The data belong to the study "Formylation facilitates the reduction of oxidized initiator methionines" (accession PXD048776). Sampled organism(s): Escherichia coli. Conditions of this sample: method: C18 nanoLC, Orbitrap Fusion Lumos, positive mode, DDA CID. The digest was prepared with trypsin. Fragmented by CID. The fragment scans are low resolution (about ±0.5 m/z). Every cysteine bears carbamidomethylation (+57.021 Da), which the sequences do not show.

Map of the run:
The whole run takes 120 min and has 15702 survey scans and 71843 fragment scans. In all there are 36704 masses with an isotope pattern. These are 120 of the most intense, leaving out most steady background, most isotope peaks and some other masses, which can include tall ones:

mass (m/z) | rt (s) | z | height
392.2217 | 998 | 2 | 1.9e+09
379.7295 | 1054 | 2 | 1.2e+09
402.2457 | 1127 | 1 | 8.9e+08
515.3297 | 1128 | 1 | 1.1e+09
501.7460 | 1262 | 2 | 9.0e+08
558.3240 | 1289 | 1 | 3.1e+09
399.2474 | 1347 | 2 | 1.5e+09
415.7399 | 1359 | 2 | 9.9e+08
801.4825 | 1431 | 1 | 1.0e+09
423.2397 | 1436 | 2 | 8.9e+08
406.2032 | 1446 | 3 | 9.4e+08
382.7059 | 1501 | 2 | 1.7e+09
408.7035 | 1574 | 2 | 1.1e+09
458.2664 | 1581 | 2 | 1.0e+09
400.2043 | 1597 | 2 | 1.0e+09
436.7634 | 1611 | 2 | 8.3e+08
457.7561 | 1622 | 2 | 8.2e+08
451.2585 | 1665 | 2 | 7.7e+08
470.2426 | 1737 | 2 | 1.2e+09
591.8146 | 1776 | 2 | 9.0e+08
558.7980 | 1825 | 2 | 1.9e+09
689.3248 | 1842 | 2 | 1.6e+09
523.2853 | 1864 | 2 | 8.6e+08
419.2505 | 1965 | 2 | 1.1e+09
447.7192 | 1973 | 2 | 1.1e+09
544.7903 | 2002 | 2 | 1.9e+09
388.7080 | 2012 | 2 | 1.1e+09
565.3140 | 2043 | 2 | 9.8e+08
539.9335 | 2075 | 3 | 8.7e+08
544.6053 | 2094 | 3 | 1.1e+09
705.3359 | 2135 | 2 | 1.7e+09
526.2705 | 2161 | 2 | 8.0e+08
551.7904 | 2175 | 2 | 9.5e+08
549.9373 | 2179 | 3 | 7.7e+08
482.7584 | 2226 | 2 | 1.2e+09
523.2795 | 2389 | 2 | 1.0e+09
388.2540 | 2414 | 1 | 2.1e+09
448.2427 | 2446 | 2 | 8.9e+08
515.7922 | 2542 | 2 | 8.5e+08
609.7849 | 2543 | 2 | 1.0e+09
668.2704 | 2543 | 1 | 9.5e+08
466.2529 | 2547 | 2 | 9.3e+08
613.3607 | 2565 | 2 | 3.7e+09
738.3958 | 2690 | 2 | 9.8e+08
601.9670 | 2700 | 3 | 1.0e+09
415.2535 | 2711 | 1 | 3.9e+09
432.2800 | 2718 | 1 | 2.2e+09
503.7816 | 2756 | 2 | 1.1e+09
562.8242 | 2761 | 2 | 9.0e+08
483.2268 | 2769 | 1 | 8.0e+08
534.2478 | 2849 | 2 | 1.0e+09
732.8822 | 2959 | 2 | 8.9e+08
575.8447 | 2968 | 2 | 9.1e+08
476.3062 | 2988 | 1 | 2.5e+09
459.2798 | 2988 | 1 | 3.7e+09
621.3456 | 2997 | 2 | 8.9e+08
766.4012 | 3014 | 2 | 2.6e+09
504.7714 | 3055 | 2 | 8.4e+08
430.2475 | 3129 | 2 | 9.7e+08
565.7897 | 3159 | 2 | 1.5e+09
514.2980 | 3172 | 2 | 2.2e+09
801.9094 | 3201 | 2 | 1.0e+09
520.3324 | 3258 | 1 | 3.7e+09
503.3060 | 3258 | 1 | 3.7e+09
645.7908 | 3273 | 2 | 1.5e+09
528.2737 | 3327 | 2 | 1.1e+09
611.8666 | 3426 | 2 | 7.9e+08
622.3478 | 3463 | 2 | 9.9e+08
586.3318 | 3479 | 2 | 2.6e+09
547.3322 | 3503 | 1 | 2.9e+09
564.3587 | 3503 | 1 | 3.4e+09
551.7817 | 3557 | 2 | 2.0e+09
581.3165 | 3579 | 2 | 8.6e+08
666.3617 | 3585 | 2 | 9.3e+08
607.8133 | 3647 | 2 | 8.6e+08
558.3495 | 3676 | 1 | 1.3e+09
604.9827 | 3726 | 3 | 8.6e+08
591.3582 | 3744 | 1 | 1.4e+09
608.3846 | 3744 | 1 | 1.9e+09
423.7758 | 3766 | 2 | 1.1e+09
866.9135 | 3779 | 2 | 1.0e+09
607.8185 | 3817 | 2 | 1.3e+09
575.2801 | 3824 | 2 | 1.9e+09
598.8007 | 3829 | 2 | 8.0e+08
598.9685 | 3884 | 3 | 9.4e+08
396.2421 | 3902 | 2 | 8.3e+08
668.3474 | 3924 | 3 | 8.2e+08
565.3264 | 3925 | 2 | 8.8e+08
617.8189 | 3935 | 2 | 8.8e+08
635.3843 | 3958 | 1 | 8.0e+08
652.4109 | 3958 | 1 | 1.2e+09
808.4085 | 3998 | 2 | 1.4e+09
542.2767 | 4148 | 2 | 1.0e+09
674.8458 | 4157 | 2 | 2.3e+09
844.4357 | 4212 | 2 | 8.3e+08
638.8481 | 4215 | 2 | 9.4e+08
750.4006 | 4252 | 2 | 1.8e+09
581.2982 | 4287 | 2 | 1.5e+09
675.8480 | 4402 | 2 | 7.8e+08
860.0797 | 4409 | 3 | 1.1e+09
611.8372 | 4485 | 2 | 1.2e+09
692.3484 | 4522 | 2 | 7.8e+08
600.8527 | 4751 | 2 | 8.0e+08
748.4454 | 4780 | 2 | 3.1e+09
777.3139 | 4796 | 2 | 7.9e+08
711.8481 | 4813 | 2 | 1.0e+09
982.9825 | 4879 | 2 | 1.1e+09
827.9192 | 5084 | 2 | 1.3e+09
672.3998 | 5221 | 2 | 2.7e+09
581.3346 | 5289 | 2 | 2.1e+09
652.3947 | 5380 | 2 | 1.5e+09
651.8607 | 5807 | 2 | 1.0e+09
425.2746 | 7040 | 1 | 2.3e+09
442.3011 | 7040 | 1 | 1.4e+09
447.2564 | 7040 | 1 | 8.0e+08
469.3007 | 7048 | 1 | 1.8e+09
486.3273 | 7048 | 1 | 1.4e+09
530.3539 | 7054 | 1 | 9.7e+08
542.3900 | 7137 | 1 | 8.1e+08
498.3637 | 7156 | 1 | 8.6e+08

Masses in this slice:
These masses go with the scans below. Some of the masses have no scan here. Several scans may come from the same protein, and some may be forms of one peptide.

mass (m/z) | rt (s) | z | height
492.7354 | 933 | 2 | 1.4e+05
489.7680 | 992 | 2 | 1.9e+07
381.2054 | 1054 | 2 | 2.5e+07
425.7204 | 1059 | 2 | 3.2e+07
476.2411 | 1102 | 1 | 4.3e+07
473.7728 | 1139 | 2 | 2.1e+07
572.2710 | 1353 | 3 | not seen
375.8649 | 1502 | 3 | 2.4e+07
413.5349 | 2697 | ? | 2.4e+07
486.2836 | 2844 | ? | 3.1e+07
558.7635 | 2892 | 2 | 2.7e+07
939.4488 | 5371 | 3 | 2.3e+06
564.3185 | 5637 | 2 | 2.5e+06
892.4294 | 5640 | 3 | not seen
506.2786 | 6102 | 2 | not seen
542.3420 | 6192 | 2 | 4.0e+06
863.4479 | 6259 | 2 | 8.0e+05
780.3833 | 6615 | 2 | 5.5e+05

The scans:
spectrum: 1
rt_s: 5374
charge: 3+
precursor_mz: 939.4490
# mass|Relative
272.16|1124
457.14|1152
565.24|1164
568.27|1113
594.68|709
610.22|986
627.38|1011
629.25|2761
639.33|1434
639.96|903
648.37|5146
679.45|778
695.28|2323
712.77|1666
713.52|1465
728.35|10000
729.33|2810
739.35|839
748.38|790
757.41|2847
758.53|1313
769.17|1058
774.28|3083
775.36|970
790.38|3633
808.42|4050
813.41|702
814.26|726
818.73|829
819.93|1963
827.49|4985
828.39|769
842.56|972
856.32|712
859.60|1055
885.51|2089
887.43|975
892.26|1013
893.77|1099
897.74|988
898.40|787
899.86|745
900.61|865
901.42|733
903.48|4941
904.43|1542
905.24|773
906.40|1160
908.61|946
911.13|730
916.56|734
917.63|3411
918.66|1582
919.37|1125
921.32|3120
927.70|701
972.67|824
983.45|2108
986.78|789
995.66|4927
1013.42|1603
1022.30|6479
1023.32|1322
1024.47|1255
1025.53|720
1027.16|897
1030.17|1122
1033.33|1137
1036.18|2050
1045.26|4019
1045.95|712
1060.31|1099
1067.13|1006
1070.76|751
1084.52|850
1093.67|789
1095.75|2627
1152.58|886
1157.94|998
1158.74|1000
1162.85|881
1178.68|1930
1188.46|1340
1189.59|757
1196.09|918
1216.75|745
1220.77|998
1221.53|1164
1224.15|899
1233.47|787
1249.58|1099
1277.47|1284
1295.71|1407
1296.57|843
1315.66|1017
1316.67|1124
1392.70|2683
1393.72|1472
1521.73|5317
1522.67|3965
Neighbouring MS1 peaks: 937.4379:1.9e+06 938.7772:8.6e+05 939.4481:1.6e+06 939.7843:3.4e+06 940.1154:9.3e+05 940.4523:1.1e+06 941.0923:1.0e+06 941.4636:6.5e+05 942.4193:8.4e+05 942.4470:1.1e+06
Labelled peaks: 272.16 -> y(2), 728.35 -> y(6), 827.49 -> y(7), 983.45 -> y(9), 1084.52 -> y(10), 1295.71 -> y(12), 648.37 -> y(12)++, 712.77 -> y(13)++, 819.93 -> y(15)++, 899.86 -> y(16)++, 1022.30 -> y(18)++, 1095.75 -> y(19)++, 1152.58 -> y(20)++, 1188.46 -> y(21)++, 627.38 -> b(7), 774.28 -> b(8), 1178.68 -> b(11), 1392.70 -> b(13), 1521.73 -> b(14), 917.63 -> b(17)++, 995.66 -> b(19)++, 1045.26 -> b(20)++, 1093.67 -> b(21)++, 610.22 -> b(7)-NH3, 757.41 -> b(8)-NH3, 1036.18 -> b(20)-H2O++, 908.61 -> b(17)-H2O++ or y(8)-H2O, 729.33 -> y(6) 13C, 758.53 -> b(8)-NH3 13C, 775.36 -> b(8) 13C, 828.39 -> y(7) 13C, 1296.57 -> y(12) 13C, 1393.72 -> b(13) 13C, 1522.67 -> b(14) 13C
Rank 1: AGIEAANFPFCTIEPNTGVVPM[Oxidation]PDPR (prob. 99%)
From: Ribosome-binding ATPase YchF (ychF, P0ABU3)

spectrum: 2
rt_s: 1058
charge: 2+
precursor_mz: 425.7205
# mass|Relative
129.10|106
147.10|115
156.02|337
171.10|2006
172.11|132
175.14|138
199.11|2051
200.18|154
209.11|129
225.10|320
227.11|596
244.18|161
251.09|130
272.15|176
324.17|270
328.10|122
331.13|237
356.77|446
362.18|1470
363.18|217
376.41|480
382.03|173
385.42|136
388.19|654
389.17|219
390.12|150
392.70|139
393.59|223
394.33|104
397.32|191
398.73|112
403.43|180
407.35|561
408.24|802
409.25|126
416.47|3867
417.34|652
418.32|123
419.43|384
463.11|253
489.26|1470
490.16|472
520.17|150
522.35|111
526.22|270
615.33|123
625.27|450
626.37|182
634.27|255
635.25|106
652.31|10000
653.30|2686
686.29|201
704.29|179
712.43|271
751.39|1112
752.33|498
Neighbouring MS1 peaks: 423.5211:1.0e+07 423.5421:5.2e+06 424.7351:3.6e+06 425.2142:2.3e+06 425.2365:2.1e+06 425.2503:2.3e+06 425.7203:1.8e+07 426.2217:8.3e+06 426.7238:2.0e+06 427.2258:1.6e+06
Labelled peaks: 331.13 -> y(3), 388.19 -> y(4), 489.26 -> y(5), 652.31 -> y(6), 751.39 -> y(7), 376.41 -> y(7)++, 199.11 -> b(2), 362.18 -> b(3), 463.11 -> b(4), 634.27 -> y(6)-H2O, 686.29 -> b(7)-H2O, 171.10 -> a(2), 416.47 -> prec-H2O++, 363.18 -> b(3) 13C, 389.17 -> y(4) 13C, 490.16 -> y(5) 13C, 653.30 -> y(6) 13C, 752.33 -> y(7) 13C
Rank 1: VVM[Dioxidation]TGPSK (prob. 90%)
From: Glyceraldehyde-3-phosphate dehydrogenase A (gapA, P0A9B4)

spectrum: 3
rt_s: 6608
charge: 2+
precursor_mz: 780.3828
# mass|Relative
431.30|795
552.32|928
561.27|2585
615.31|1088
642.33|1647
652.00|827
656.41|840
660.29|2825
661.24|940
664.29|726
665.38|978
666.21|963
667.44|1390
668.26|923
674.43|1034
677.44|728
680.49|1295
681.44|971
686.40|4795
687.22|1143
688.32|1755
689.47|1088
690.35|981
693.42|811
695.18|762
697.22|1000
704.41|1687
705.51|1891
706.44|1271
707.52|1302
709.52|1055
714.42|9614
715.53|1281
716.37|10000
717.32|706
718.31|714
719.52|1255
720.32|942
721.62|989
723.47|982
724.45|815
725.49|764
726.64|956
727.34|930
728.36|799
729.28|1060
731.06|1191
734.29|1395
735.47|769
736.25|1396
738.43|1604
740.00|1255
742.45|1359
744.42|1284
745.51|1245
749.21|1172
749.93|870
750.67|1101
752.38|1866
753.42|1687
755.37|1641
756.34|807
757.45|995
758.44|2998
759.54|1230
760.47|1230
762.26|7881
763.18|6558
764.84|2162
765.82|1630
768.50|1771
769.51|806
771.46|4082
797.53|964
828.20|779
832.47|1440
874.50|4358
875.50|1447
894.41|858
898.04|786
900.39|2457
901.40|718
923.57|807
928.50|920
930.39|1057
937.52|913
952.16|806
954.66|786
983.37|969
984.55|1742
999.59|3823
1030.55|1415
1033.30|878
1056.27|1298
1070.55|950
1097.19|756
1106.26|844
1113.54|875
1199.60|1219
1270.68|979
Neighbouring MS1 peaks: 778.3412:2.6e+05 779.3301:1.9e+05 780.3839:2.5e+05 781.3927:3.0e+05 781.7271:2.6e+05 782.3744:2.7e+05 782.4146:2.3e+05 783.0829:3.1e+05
Labelled peaks: 561.27 -> y(6), 660.29 -> y(7), 874.50 -> y(9), 1030.55 -> y(11), 431.30 -> b(3), 686.40 -> b(6), 900.39 -> b(8), 999.59 -> b(9), 1070.55 -> b(10), 1199.60 -> b(11), 1270.68 -> b(12), 771.46 -> prec-H2O++, 661.24 -> y(7) 13C, 687.22 -> b(6) 13C, 875.50 -> y(9) 13C, 901.40 -> b(8) 13C
Rank 1: WDEVGVDVVAEATGL (prob. 99%)
From: Glyceraldehyde-3-phosphate dehydrogenase A (gapA, P0A9B4)

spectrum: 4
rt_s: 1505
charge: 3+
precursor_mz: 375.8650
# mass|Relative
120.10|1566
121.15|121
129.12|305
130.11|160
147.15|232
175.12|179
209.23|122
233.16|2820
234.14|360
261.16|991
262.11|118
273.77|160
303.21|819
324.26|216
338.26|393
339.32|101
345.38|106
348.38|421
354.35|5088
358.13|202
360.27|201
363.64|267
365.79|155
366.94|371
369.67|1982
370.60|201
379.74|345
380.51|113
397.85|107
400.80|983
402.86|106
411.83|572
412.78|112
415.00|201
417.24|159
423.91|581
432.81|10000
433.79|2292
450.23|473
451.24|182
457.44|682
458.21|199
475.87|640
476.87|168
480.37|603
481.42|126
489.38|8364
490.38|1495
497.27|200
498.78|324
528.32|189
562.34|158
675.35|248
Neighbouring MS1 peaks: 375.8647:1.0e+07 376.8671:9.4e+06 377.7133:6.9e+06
Labelled peaks: 147.15 -> y(1), 303.21 -> y(3), 450.23 -> y(4), 354.35 -> y(6)++, 432.81 -> y(7)++, 489.38 -> y(8)++, 261.16 -> b(2), 675.35 -> b(5), 338.26 -> b(5)++, 411.83 -> b(6)++, 129.12 -> y(1)-H2O, 233.16 -> a(2), 369.67 -> prec-H2O+++, 120.10 -> immonium F, 451.24 -> y(4) 13C
Rank 1: FLREEM[Oxidation]GVK picked at isotope +1 (prob. 80%)
From: Isocitrate dehydrogenase [NADP] (icd, P08200), if the peptide is right

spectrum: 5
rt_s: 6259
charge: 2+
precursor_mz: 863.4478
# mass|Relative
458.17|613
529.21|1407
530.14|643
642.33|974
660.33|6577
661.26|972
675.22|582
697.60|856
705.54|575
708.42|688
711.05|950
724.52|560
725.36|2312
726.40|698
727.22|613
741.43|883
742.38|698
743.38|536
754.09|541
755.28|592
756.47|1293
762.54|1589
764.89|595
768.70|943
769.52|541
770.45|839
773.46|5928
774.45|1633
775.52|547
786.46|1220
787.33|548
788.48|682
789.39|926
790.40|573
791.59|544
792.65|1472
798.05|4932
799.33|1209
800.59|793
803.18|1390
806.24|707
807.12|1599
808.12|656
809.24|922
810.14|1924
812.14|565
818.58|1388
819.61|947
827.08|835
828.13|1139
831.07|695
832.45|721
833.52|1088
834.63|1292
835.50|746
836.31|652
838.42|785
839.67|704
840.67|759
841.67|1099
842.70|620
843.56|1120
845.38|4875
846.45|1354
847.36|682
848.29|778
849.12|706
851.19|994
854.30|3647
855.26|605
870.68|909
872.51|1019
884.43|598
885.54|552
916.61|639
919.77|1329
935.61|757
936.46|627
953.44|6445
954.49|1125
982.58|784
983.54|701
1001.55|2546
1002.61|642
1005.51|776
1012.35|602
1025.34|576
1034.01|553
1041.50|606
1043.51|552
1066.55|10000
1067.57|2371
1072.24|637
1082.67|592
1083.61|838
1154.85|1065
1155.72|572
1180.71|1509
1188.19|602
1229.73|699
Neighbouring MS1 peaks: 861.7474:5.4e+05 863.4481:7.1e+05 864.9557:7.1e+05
Labelled peaks: 660.33 -> y(6), 773.46 -> y(7), 872.51 -> y(8), 1001.55 -> y(9), 1229.73 -> y(11), 725.36 -> b(7), 953.44 -> b(9), 1066.55 -> b(10), 1180.71 -> b(11), 642.33 -> y(6)-H2O, 708.42 -> b(7)-NH3, 661.26 -> y(6) 13C, 726.40 -> b(7) 13C, 774.45 -> y(7) 13C, 954.49 -> b(9) 13C, 1002.61 -> y(9) 13C, 1067.57 -> b(10) 13C
Rank 1: VNPADDIEVINTELAL (prob. 90%)
From: Ribosome-binding ATPase YchF (ychF, P0ABU3)

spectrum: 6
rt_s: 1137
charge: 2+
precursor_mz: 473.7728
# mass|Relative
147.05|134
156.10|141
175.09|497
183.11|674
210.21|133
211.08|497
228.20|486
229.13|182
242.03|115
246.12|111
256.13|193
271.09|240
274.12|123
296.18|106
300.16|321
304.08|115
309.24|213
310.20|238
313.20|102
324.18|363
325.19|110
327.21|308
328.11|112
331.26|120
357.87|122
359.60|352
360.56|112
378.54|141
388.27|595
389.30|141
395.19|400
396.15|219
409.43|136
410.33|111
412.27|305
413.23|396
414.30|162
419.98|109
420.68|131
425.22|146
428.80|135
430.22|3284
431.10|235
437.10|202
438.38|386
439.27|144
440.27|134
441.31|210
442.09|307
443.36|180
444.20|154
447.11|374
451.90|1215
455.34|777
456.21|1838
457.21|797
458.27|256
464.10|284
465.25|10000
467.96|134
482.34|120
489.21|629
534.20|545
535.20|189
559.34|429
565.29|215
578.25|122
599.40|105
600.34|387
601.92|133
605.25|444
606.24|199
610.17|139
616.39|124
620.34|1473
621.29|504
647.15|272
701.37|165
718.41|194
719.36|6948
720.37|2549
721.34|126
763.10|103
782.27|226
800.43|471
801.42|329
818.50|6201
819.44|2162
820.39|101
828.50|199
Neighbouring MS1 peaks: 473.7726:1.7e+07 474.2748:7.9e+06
Relative to scan 2, the neutral mass is about 96.10 Da heavier. Shared peaks include that scan's y(4) and y(5). Moved by the same mass: scan 2's b(3) to 458.27 (b(4) here), b(4) to 559.34 (b(5) here).
Labelled peaks: 388.27 -> y(4), 489.21 -> y(5), 620.34 -> y(6), 719.36 -> y(7), 818.50 -> y(8), 228.20 -> b(2), 327.21 -> b(3), 458.27 -> b(4), 559.34 -> b(5), 211.08 -> b(2)-NH3, 309.24 -> b(3)-H2O, 310.20 -> b(3)-NH3, 441.31 -> b(4)-NH3, 465.25 -> prec-H2O++, 389.30 -> y(4) 13C, 621.29 -> y(6) 13C, 720.37 -> y(7) 13C, 819.44 -> y(8) 13C
Rank 1: KVVMTGPSK (prob. 99%)
From: Glyceraldehyde-3-phosphate dehydrogenase A (gapA, P0A9B4)

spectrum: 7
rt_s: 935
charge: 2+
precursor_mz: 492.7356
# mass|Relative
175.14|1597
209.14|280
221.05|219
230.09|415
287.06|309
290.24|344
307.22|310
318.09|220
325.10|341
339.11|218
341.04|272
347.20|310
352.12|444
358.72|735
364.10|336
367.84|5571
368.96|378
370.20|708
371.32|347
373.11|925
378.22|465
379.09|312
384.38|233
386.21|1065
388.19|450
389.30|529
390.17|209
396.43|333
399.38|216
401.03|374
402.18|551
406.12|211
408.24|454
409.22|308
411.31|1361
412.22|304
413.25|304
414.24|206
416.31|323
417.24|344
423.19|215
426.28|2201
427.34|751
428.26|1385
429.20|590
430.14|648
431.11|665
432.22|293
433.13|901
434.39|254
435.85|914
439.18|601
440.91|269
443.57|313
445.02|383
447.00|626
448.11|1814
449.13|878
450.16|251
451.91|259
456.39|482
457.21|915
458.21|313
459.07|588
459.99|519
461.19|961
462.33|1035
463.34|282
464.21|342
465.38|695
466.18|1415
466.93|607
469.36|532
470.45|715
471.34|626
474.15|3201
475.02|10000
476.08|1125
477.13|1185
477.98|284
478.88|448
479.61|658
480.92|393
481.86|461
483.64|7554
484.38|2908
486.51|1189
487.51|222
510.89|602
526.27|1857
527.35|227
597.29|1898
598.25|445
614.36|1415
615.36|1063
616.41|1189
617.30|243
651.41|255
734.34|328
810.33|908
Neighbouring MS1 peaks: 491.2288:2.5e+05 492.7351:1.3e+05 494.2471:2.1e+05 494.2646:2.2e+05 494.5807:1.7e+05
Labelled peaks: 175.14 -> y(1), 389.30 -> y(3), 526.27 -> y(4), 597.29 -> y(5), 734.34 -> y(6), 367.84 -> y(6)++, 411.31 -> y(7)++, 388.19 -> b(3), 810.33 -> b(7), 370.20 -> b(3)-H2O, 483.64 -> prec-H2O++, 527.35 -> y(4) 13C, 598.25 -> y(5) 13C
Rank 1: YSHAHVDR (prob. 99%)
From: Putative inorganic phosphate export protein YjbB (yjbB, Q8X5Z7)

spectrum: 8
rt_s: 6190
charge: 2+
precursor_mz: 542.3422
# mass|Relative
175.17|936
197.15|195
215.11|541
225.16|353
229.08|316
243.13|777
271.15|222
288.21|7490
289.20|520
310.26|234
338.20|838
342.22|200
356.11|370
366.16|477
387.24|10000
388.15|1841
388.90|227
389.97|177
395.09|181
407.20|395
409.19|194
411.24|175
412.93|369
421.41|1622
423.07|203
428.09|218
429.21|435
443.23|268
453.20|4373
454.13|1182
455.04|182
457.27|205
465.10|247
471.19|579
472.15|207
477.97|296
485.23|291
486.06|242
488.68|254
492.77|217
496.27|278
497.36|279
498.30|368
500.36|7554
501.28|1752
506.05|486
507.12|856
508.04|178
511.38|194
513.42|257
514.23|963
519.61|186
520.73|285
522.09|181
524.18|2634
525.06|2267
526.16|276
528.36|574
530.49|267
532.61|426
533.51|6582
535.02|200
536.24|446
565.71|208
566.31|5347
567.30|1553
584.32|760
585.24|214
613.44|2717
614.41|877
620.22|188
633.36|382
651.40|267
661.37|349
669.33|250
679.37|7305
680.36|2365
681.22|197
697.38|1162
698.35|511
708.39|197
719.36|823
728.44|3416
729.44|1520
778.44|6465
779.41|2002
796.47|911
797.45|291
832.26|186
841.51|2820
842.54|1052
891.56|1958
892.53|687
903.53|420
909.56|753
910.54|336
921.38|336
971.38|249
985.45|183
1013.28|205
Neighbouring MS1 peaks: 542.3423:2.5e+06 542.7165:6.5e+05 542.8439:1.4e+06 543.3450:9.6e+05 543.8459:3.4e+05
Labelled peaks: 175.17 -> y(1), 288.21 -> y(2), 387.24 -> y(3), 500.36 -> y(4), 613.44 -> y(5), 728.44 -> y(6), 841.51 -> y(7), 421.41 -> y(7)++, 243.13 -> b(2), 356.11 -> b(3), 471.19 -> b(4), 584.32 -> b(5), 697.38 -> b(6), 796.47 -> b(7), 909.56 -> b(8), 271.15 -> y(2)-NH3, 225.16 -> b(2)-H2O, 338.20 -> b(3)-H2O, 453.20 -> b(4)-H2O, 566.31 -> b(5)-H2O, 679.37 -> b(6)-H2O, 778.44 -> b(7)-H2O, 891.56 -> b(8)-H2O, 215.11 -> a(2), 443.23 -> a(4), 533.51 -> prec-H2O++, 388.15 -> y(3) 13C, 454.13 -> b(4)-H2O 13C, 472.15 -> b(4) 13C, 501.28 -> y(4) 13C, 567.30 -> b(5)-H2O 13C, 585.24 -> b(5) 13C, 614.41 -> y(5) 13C, 680.36 -> b(6)-H2O 13C, 698.35 -> b(6) 13C, 729.44 -> y(6) 13C, 779.41 -> b(7)-H2O 13C, 797.45 -> b(7) 13C, 842.54 -> y(7) 13C, 892.53 -> b(8)-H2O 13C, 910.54 -> b(8) 13C
Rank 1: ELLDLLVLR (prob. 99%)
From: HTH-type transcriptional regulatory protein TyrR (tyrR, P07604)

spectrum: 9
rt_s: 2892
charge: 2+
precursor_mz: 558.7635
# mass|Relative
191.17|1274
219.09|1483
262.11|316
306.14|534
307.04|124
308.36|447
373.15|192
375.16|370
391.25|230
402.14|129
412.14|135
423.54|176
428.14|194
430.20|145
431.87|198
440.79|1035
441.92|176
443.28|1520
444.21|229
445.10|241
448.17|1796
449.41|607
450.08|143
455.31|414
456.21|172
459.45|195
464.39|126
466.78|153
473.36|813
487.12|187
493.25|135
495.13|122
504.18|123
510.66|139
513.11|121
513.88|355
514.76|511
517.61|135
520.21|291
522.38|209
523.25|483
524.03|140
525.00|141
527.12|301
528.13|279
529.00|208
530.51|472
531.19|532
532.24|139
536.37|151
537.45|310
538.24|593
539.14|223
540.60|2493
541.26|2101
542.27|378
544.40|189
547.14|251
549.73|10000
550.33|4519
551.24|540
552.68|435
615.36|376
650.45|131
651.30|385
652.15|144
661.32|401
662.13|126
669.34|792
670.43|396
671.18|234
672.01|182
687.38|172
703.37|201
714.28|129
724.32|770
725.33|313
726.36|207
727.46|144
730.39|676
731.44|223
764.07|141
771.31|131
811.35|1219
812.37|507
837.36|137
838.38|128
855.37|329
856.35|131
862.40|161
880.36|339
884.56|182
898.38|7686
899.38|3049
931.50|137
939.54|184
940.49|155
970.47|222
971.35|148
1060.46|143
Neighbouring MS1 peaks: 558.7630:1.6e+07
Labelled peaks: 262.11 -> y(2), 391.25 -> y(3), 448.17 -> y(4), 724.32 -> y(6), 811.35 -> y(7), 898.38 -> y(8), 523.25 -> y(9)++, 219.09 -> b(2), 306.14 -> b(3), 669.34 -> b(6), 726.36 -> b(7), 855.37 -> b(8), 970.47 -> b(9), 880.36 -> y(8)-H2O, 440.79 -> y(8)-H2O++, 375.16 -> b(4)-H2O, 538.24 -> b(5)-H2O, 651.30 -> b(6)-H2O, 191.17 -> a(2), 549.73 -> prec-H2O++, 539.14 -> b(5)-H2O 13C, 652.15 -> b(6)-H2O 13C, 670.43 -> b(6) 13C, 725.33 -> y(6) 13C, 812.37 -> y(7) 13C, 856.35 -> b(8) 13C, 899.38 -> y(8) 13C, 971.35 -> b(9) 13C
Rank 1: AFSSYLGEDK (prob. 99%)
From: S-formylglutathione hydrolase YeiG (yeiG, P33018)

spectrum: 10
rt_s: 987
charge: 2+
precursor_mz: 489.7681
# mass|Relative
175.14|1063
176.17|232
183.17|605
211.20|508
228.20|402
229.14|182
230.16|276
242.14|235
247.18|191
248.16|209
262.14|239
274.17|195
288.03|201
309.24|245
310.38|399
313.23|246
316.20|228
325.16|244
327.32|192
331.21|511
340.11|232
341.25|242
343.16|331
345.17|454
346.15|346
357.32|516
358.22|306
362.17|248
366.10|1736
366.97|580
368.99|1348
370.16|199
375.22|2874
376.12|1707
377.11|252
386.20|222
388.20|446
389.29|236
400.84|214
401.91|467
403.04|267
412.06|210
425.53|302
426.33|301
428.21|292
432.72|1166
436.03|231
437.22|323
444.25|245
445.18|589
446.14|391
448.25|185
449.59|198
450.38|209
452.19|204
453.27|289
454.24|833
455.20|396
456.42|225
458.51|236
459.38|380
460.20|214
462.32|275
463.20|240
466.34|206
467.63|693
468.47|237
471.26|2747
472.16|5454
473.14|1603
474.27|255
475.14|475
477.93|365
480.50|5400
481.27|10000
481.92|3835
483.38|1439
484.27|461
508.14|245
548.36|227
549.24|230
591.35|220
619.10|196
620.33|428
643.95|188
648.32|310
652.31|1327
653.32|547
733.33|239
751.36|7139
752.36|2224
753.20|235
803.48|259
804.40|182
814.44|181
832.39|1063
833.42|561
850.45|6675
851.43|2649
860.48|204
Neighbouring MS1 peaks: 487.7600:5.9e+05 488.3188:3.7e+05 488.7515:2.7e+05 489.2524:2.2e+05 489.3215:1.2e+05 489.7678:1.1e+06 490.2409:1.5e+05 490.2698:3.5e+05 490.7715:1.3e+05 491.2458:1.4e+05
Compared with scan 6, the neutral mass is about 31.99 Da heavier. The peaks in common include that scan's b(2) and y(4). Moved by the same mass: that scan's b(5) to 591.35, y(6) to 652.31, y(7) to 751.36, y(8) to 850.45.
Labelled peaks: 331.21 -> y(3), 388.20 -> y(4), 652.31 -> y(6), 751.36 -> y(7), 850.45 -> y(8), 228.20 -> b(2), 591.35 -> b(5), 648.32 -> b(6), 832.39 -> b(8), 471.26 -> y(5)-H2O, 733.33 -> y(7)-H2O, 211.20 -> b(2)-NH3, 309.24 -> b(3)-H2O, 814.44 -> b(8)-H2O, 472.16 -> b(4)-H2O or y(5)-NH3, 480.50 -> prec-H2O++, 653.32 -> y(6) 13C, 752.36 -> y(7) 13C, 851.43 -> y(8) 13C
Rank 1: KVVM[Dioxidation]TGPSK (prob. 90%)
From: Glyceraldehyde-3-phosphate dehydrogenase A (gapA, P0A9B4)

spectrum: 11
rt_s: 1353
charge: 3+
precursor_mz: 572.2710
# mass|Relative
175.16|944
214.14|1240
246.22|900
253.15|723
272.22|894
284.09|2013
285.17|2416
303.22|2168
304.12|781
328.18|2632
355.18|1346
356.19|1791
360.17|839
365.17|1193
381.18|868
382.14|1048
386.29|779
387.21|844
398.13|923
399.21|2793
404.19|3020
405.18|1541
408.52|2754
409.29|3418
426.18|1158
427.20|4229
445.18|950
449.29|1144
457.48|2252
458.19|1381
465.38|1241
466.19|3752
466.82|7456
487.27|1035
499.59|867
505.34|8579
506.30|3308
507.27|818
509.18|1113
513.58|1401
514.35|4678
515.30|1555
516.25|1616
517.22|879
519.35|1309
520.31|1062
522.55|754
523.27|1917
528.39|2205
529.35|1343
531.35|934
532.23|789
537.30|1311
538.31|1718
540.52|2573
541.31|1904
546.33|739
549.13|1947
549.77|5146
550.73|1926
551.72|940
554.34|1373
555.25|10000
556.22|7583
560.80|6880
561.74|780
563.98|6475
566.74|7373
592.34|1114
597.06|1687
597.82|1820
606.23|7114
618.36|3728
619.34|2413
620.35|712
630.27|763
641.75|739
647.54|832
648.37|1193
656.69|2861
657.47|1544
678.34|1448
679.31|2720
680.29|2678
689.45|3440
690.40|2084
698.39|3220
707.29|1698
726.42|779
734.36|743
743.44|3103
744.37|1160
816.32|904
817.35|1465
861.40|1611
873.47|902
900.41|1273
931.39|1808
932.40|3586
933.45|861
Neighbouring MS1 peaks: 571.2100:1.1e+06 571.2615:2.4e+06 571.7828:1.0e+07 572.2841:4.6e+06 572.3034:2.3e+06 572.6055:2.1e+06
Labelled peaks: 175.16 -> y(1), 246.22 -> y(2), 303.22 -> y(3), 404.19 -> y(4), 505.34 -> y(5), 253.15 -> y(5)++, 618.36 -> y(6), 689.45 -> y(7), 932.40 -> y(9), 466.82 -> y(9)++, 328.18 -> b(6)++, 449.29 -> b(8)++, 549.13 -> b(10)++, 606.23 -> b(11)++, 386.29 -> y(4)-H2O, 284.09 -> b(3)-H2O, 726.42 -> b(14)-H2O++, 656.69 -> b(12)++ or y(12)++, 707.29 -> y(13)++ or b(13)++, 506.30 -> y(5) 13C, 933.45 -> y(9) 13C
Rank 1: TEATHDQNEALTTGAR (prob. 99%)
From: Cytoskeleton protein RodZ (rodZ, Q7ABM8)

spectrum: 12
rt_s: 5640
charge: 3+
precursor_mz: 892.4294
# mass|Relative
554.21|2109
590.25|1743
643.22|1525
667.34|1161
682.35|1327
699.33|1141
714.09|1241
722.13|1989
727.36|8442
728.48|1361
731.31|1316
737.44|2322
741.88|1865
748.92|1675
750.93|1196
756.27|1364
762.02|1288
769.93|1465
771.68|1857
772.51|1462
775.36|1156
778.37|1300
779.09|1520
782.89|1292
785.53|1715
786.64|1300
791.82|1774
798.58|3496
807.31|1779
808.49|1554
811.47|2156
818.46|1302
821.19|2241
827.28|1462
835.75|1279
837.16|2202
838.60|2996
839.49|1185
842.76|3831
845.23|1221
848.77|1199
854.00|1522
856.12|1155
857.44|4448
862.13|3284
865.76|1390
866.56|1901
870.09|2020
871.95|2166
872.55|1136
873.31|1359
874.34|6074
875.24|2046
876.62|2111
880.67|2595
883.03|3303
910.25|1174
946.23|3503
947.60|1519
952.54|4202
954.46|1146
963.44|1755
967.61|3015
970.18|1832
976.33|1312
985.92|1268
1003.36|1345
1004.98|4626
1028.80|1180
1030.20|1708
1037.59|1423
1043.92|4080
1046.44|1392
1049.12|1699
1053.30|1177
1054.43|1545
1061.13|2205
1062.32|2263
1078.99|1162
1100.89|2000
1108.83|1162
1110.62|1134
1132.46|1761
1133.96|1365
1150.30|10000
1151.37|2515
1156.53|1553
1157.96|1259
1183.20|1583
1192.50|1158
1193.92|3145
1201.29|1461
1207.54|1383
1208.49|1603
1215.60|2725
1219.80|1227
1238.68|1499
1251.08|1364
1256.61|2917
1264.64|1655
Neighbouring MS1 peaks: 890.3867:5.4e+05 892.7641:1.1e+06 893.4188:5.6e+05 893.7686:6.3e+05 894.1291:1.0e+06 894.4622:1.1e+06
Labelled peaks: 590.25 -> y(5), 737.44 -> y(6), 952.54 -> y(8), 1183.20 -> y(20)++, 1264.64 -> y(21)++, 1215.60 -> b(9), 748.92 -> b(12)++, 798.58 -> b(13)++, 970.18 -> b(16)++, 1150.30 -> b(19)++, 1193.92 -> b(20)++, 1043.92 -> b(17)++ or y(18)++
Rank 1: M[Oxidation]YDYLRDELPALVQSQFNVSDR (prob. 99%)
From: S-formylglutathione hydrolase YeiG (yeiG, P33018)

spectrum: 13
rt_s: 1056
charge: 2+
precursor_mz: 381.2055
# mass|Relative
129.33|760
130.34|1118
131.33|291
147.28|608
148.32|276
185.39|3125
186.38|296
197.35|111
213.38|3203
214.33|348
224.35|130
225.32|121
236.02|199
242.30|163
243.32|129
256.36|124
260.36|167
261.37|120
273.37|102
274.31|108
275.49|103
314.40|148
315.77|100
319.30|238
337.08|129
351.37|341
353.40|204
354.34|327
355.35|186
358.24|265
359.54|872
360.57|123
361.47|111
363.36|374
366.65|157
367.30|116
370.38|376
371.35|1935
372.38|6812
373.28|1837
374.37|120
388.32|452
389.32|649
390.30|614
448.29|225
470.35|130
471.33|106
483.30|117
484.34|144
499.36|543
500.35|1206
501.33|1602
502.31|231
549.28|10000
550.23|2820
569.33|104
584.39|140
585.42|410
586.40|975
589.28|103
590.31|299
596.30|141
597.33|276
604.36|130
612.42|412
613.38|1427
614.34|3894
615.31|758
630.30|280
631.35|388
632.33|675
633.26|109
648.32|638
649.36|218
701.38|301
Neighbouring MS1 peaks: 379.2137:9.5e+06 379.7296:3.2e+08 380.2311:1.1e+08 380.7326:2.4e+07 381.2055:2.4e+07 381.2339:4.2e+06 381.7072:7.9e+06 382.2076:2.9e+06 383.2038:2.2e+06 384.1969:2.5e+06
Labelled peaks: 147.28 -> y(1), 319.30 -> y(3), 448.29 -> y(4), 549.28 -> y(5), 648.32 -> y(6), 213.38 -> b(2), 500.35 -> b(5), 615.31 -> b(6), 630.30 -> y(6)-H2O, 631.35 -> y(6)-NH3, 597.33 -> b(6)-H2O, 185.39 -> a(2), 372.38 -> prec-H2O++, 550.23 -> y(5) 13C, 649.36 -> y(6) 13C
Rank 1: IVTEGDK (prob. 98%)
From: Stationary-phase-induced ribosome-associated protein (sra, P68193)

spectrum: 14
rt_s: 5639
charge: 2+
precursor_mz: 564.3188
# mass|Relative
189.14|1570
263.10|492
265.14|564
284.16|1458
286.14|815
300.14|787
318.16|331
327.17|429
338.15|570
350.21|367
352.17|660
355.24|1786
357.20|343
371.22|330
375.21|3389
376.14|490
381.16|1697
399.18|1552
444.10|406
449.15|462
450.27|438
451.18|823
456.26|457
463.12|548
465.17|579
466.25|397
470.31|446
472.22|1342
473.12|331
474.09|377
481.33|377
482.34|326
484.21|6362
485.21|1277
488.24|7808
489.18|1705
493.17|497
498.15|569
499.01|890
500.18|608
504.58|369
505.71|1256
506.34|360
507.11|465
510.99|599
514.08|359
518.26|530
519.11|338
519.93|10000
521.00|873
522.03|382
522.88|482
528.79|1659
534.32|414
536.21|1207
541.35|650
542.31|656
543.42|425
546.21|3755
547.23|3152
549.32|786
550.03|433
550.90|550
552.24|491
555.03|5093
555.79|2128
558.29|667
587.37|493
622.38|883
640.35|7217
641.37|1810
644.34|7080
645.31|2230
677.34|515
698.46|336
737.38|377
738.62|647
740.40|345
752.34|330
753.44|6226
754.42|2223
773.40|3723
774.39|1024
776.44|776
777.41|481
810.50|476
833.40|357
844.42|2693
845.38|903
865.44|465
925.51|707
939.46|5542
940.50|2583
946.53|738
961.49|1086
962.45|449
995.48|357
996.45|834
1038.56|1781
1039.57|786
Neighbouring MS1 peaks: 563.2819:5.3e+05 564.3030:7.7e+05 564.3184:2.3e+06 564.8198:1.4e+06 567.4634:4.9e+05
Labelled peaks: 189.14 -> y(2), 318.16 -> y(3), 375.21 -> y(4), 488.24 -> y(5), 587.37 -> y(6), 644.34 -> y(7), 773.40 -> y(8), 844.42 -> y(9), 284.16 -> b(3), 355.24 -> b(4), 484.21 -> b(5), 541.35 -> b(6), 640.35 -> b(7), 753.44 -> b(8), 810.50 -> b(9), 939.46 -> b(10), 1038.56 -> b(11), 300.14 -> y(3)-H2O, 357.20 -> y(4)-H2O, 622.38 -> b(7)-H2O, 327.17 -> a(4), 456.26 -> a(5), 555.03 -> prec-H2O++, 376.14 -> y(4) 13C, 485.21 -> b(5) 13C, 489.18 -> y(5) 13C, 641.37 -> b(7) 13C, 645.31 -> y(7) 13C, 754.42 -> b(8) 13C, 774.39 -> y(8) 13C, 845.38 -> y(9) 13C, 940.50 -> b(10) 13C, 1039.57 -> b(11) 13C
Rank 1: GLLAEGVLGEVA (prob. 99%)
From: Uncharacterized oxidoreductase YdgJ (ydgJ, P77376)

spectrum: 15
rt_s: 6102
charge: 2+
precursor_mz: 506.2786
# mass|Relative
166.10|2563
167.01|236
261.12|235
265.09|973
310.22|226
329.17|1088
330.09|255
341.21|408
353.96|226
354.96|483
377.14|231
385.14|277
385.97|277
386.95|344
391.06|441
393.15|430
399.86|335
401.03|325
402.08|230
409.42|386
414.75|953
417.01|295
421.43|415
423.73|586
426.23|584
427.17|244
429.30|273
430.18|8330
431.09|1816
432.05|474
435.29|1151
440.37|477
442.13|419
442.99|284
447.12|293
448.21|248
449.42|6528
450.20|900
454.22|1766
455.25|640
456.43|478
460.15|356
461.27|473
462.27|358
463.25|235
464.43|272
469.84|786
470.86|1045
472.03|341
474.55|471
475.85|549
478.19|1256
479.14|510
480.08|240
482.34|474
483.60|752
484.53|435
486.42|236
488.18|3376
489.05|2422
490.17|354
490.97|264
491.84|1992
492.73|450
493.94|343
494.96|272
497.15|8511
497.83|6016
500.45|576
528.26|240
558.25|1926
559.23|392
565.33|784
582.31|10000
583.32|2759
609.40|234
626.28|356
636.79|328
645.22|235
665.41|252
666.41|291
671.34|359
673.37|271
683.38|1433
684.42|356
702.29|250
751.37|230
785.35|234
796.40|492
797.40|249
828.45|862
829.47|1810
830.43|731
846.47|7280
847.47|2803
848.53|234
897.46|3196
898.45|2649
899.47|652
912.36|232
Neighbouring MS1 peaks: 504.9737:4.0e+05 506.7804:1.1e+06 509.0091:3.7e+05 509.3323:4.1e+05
Labelled peaks: 166.10 -> y(1), 329.17 -> y(2), 430.18 -> y(3), 558.25 -> y(4), 671.34 -> y(5), 785.35 -> y(6), 898.45 -> y(7), 341.21 -> b(3), 454.22 -> b(4), 582.31 -> b(5), 683.38 -> b(6), 846.47 -> b(7), 565.33 -> b(5)-NH3, 665.41 -> b(6)-H2O, 666.41 -> b(6)-NH3, 828.45 -> b(7)-H2O, 829.47 -> b(7)-NH3, 497.15 -> prec-H2O++, 431.09 -> y(3) 13C, 455.25 -> b(4) 13C, 559.23 -> y(4) 13C, 583.32 -> b(5) 13C, 684.42 -> b(6) 13C, 830.43 -> b(7)-NH3 13C, 847.47 -> b(7) 13C, 899.47 -> y(7) 13C
Rank 1: LLNLQTYF (prob. 99%)
From: Ribosome-binding ATPase YchF (ychF, P0ABU3)

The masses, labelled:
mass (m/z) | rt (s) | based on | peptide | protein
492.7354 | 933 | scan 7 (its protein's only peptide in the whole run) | YSHAHVDR | yjbB (rests on one peptide)
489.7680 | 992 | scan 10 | KVVM[Dioxidation]TGPSK | gapA
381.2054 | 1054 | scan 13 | IVTEGDK | sra
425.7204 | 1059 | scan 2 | VVM[Dioxidation]TGPSK | gapA
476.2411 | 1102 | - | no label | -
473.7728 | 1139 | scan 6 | KVVMTGPSK | gapA
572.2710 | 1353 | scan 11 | TEATHDQNEALTTGAR | rodZ
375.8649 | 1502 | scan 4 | FLREEM[Oxidation]GVK picked at isotope +1 (uncertain) | icd, if the peptide is right
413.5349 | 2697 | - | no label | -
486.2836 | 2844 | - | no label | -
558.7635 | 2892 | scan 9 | AFSSYLGEDK | yeiG
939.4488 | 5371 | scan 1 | AGIEAANFPFCTIEPNTGVVPM[Oxidation]PDPR | ychF
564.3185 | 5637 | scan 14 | GLLAEGVLGEVA | ydgJ
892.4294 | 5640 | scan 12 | M[Oxidation]YDYLRDELPALVQSQFNVSDR | yeiG
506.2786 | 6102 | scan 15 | LLNLQTYF | ychF
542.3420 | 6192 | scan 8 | ELLDLLVLR | tyrR
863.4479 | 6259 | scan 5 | VNPADDIEVINTELAL | ychF
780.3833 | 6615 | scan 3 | WDEVGVDVVAEATGL | gapA

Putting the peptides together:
- Scans 1, 5 and 15: 3 peptides of Ribosome-binding ATPase YchF (ychF, P0ABU3). These scans cover residues 25-50, 119-134 and 276-283 of its 363 residues.
- Scans 2, 3, 6 and 10: 3 peptides of Glyceraldehyde-3-phosphate dehydrogenase A (gapA, P0A9B4). These scans cover residues 85-99 and 116-124 of its 331 residues.
- Scans 9 and 12: 2 peptides of S-formylglutathione hydrolase YeiG (yeiG, P33018). These scans cover residues 117-138 and 183-192 of its 278 residues.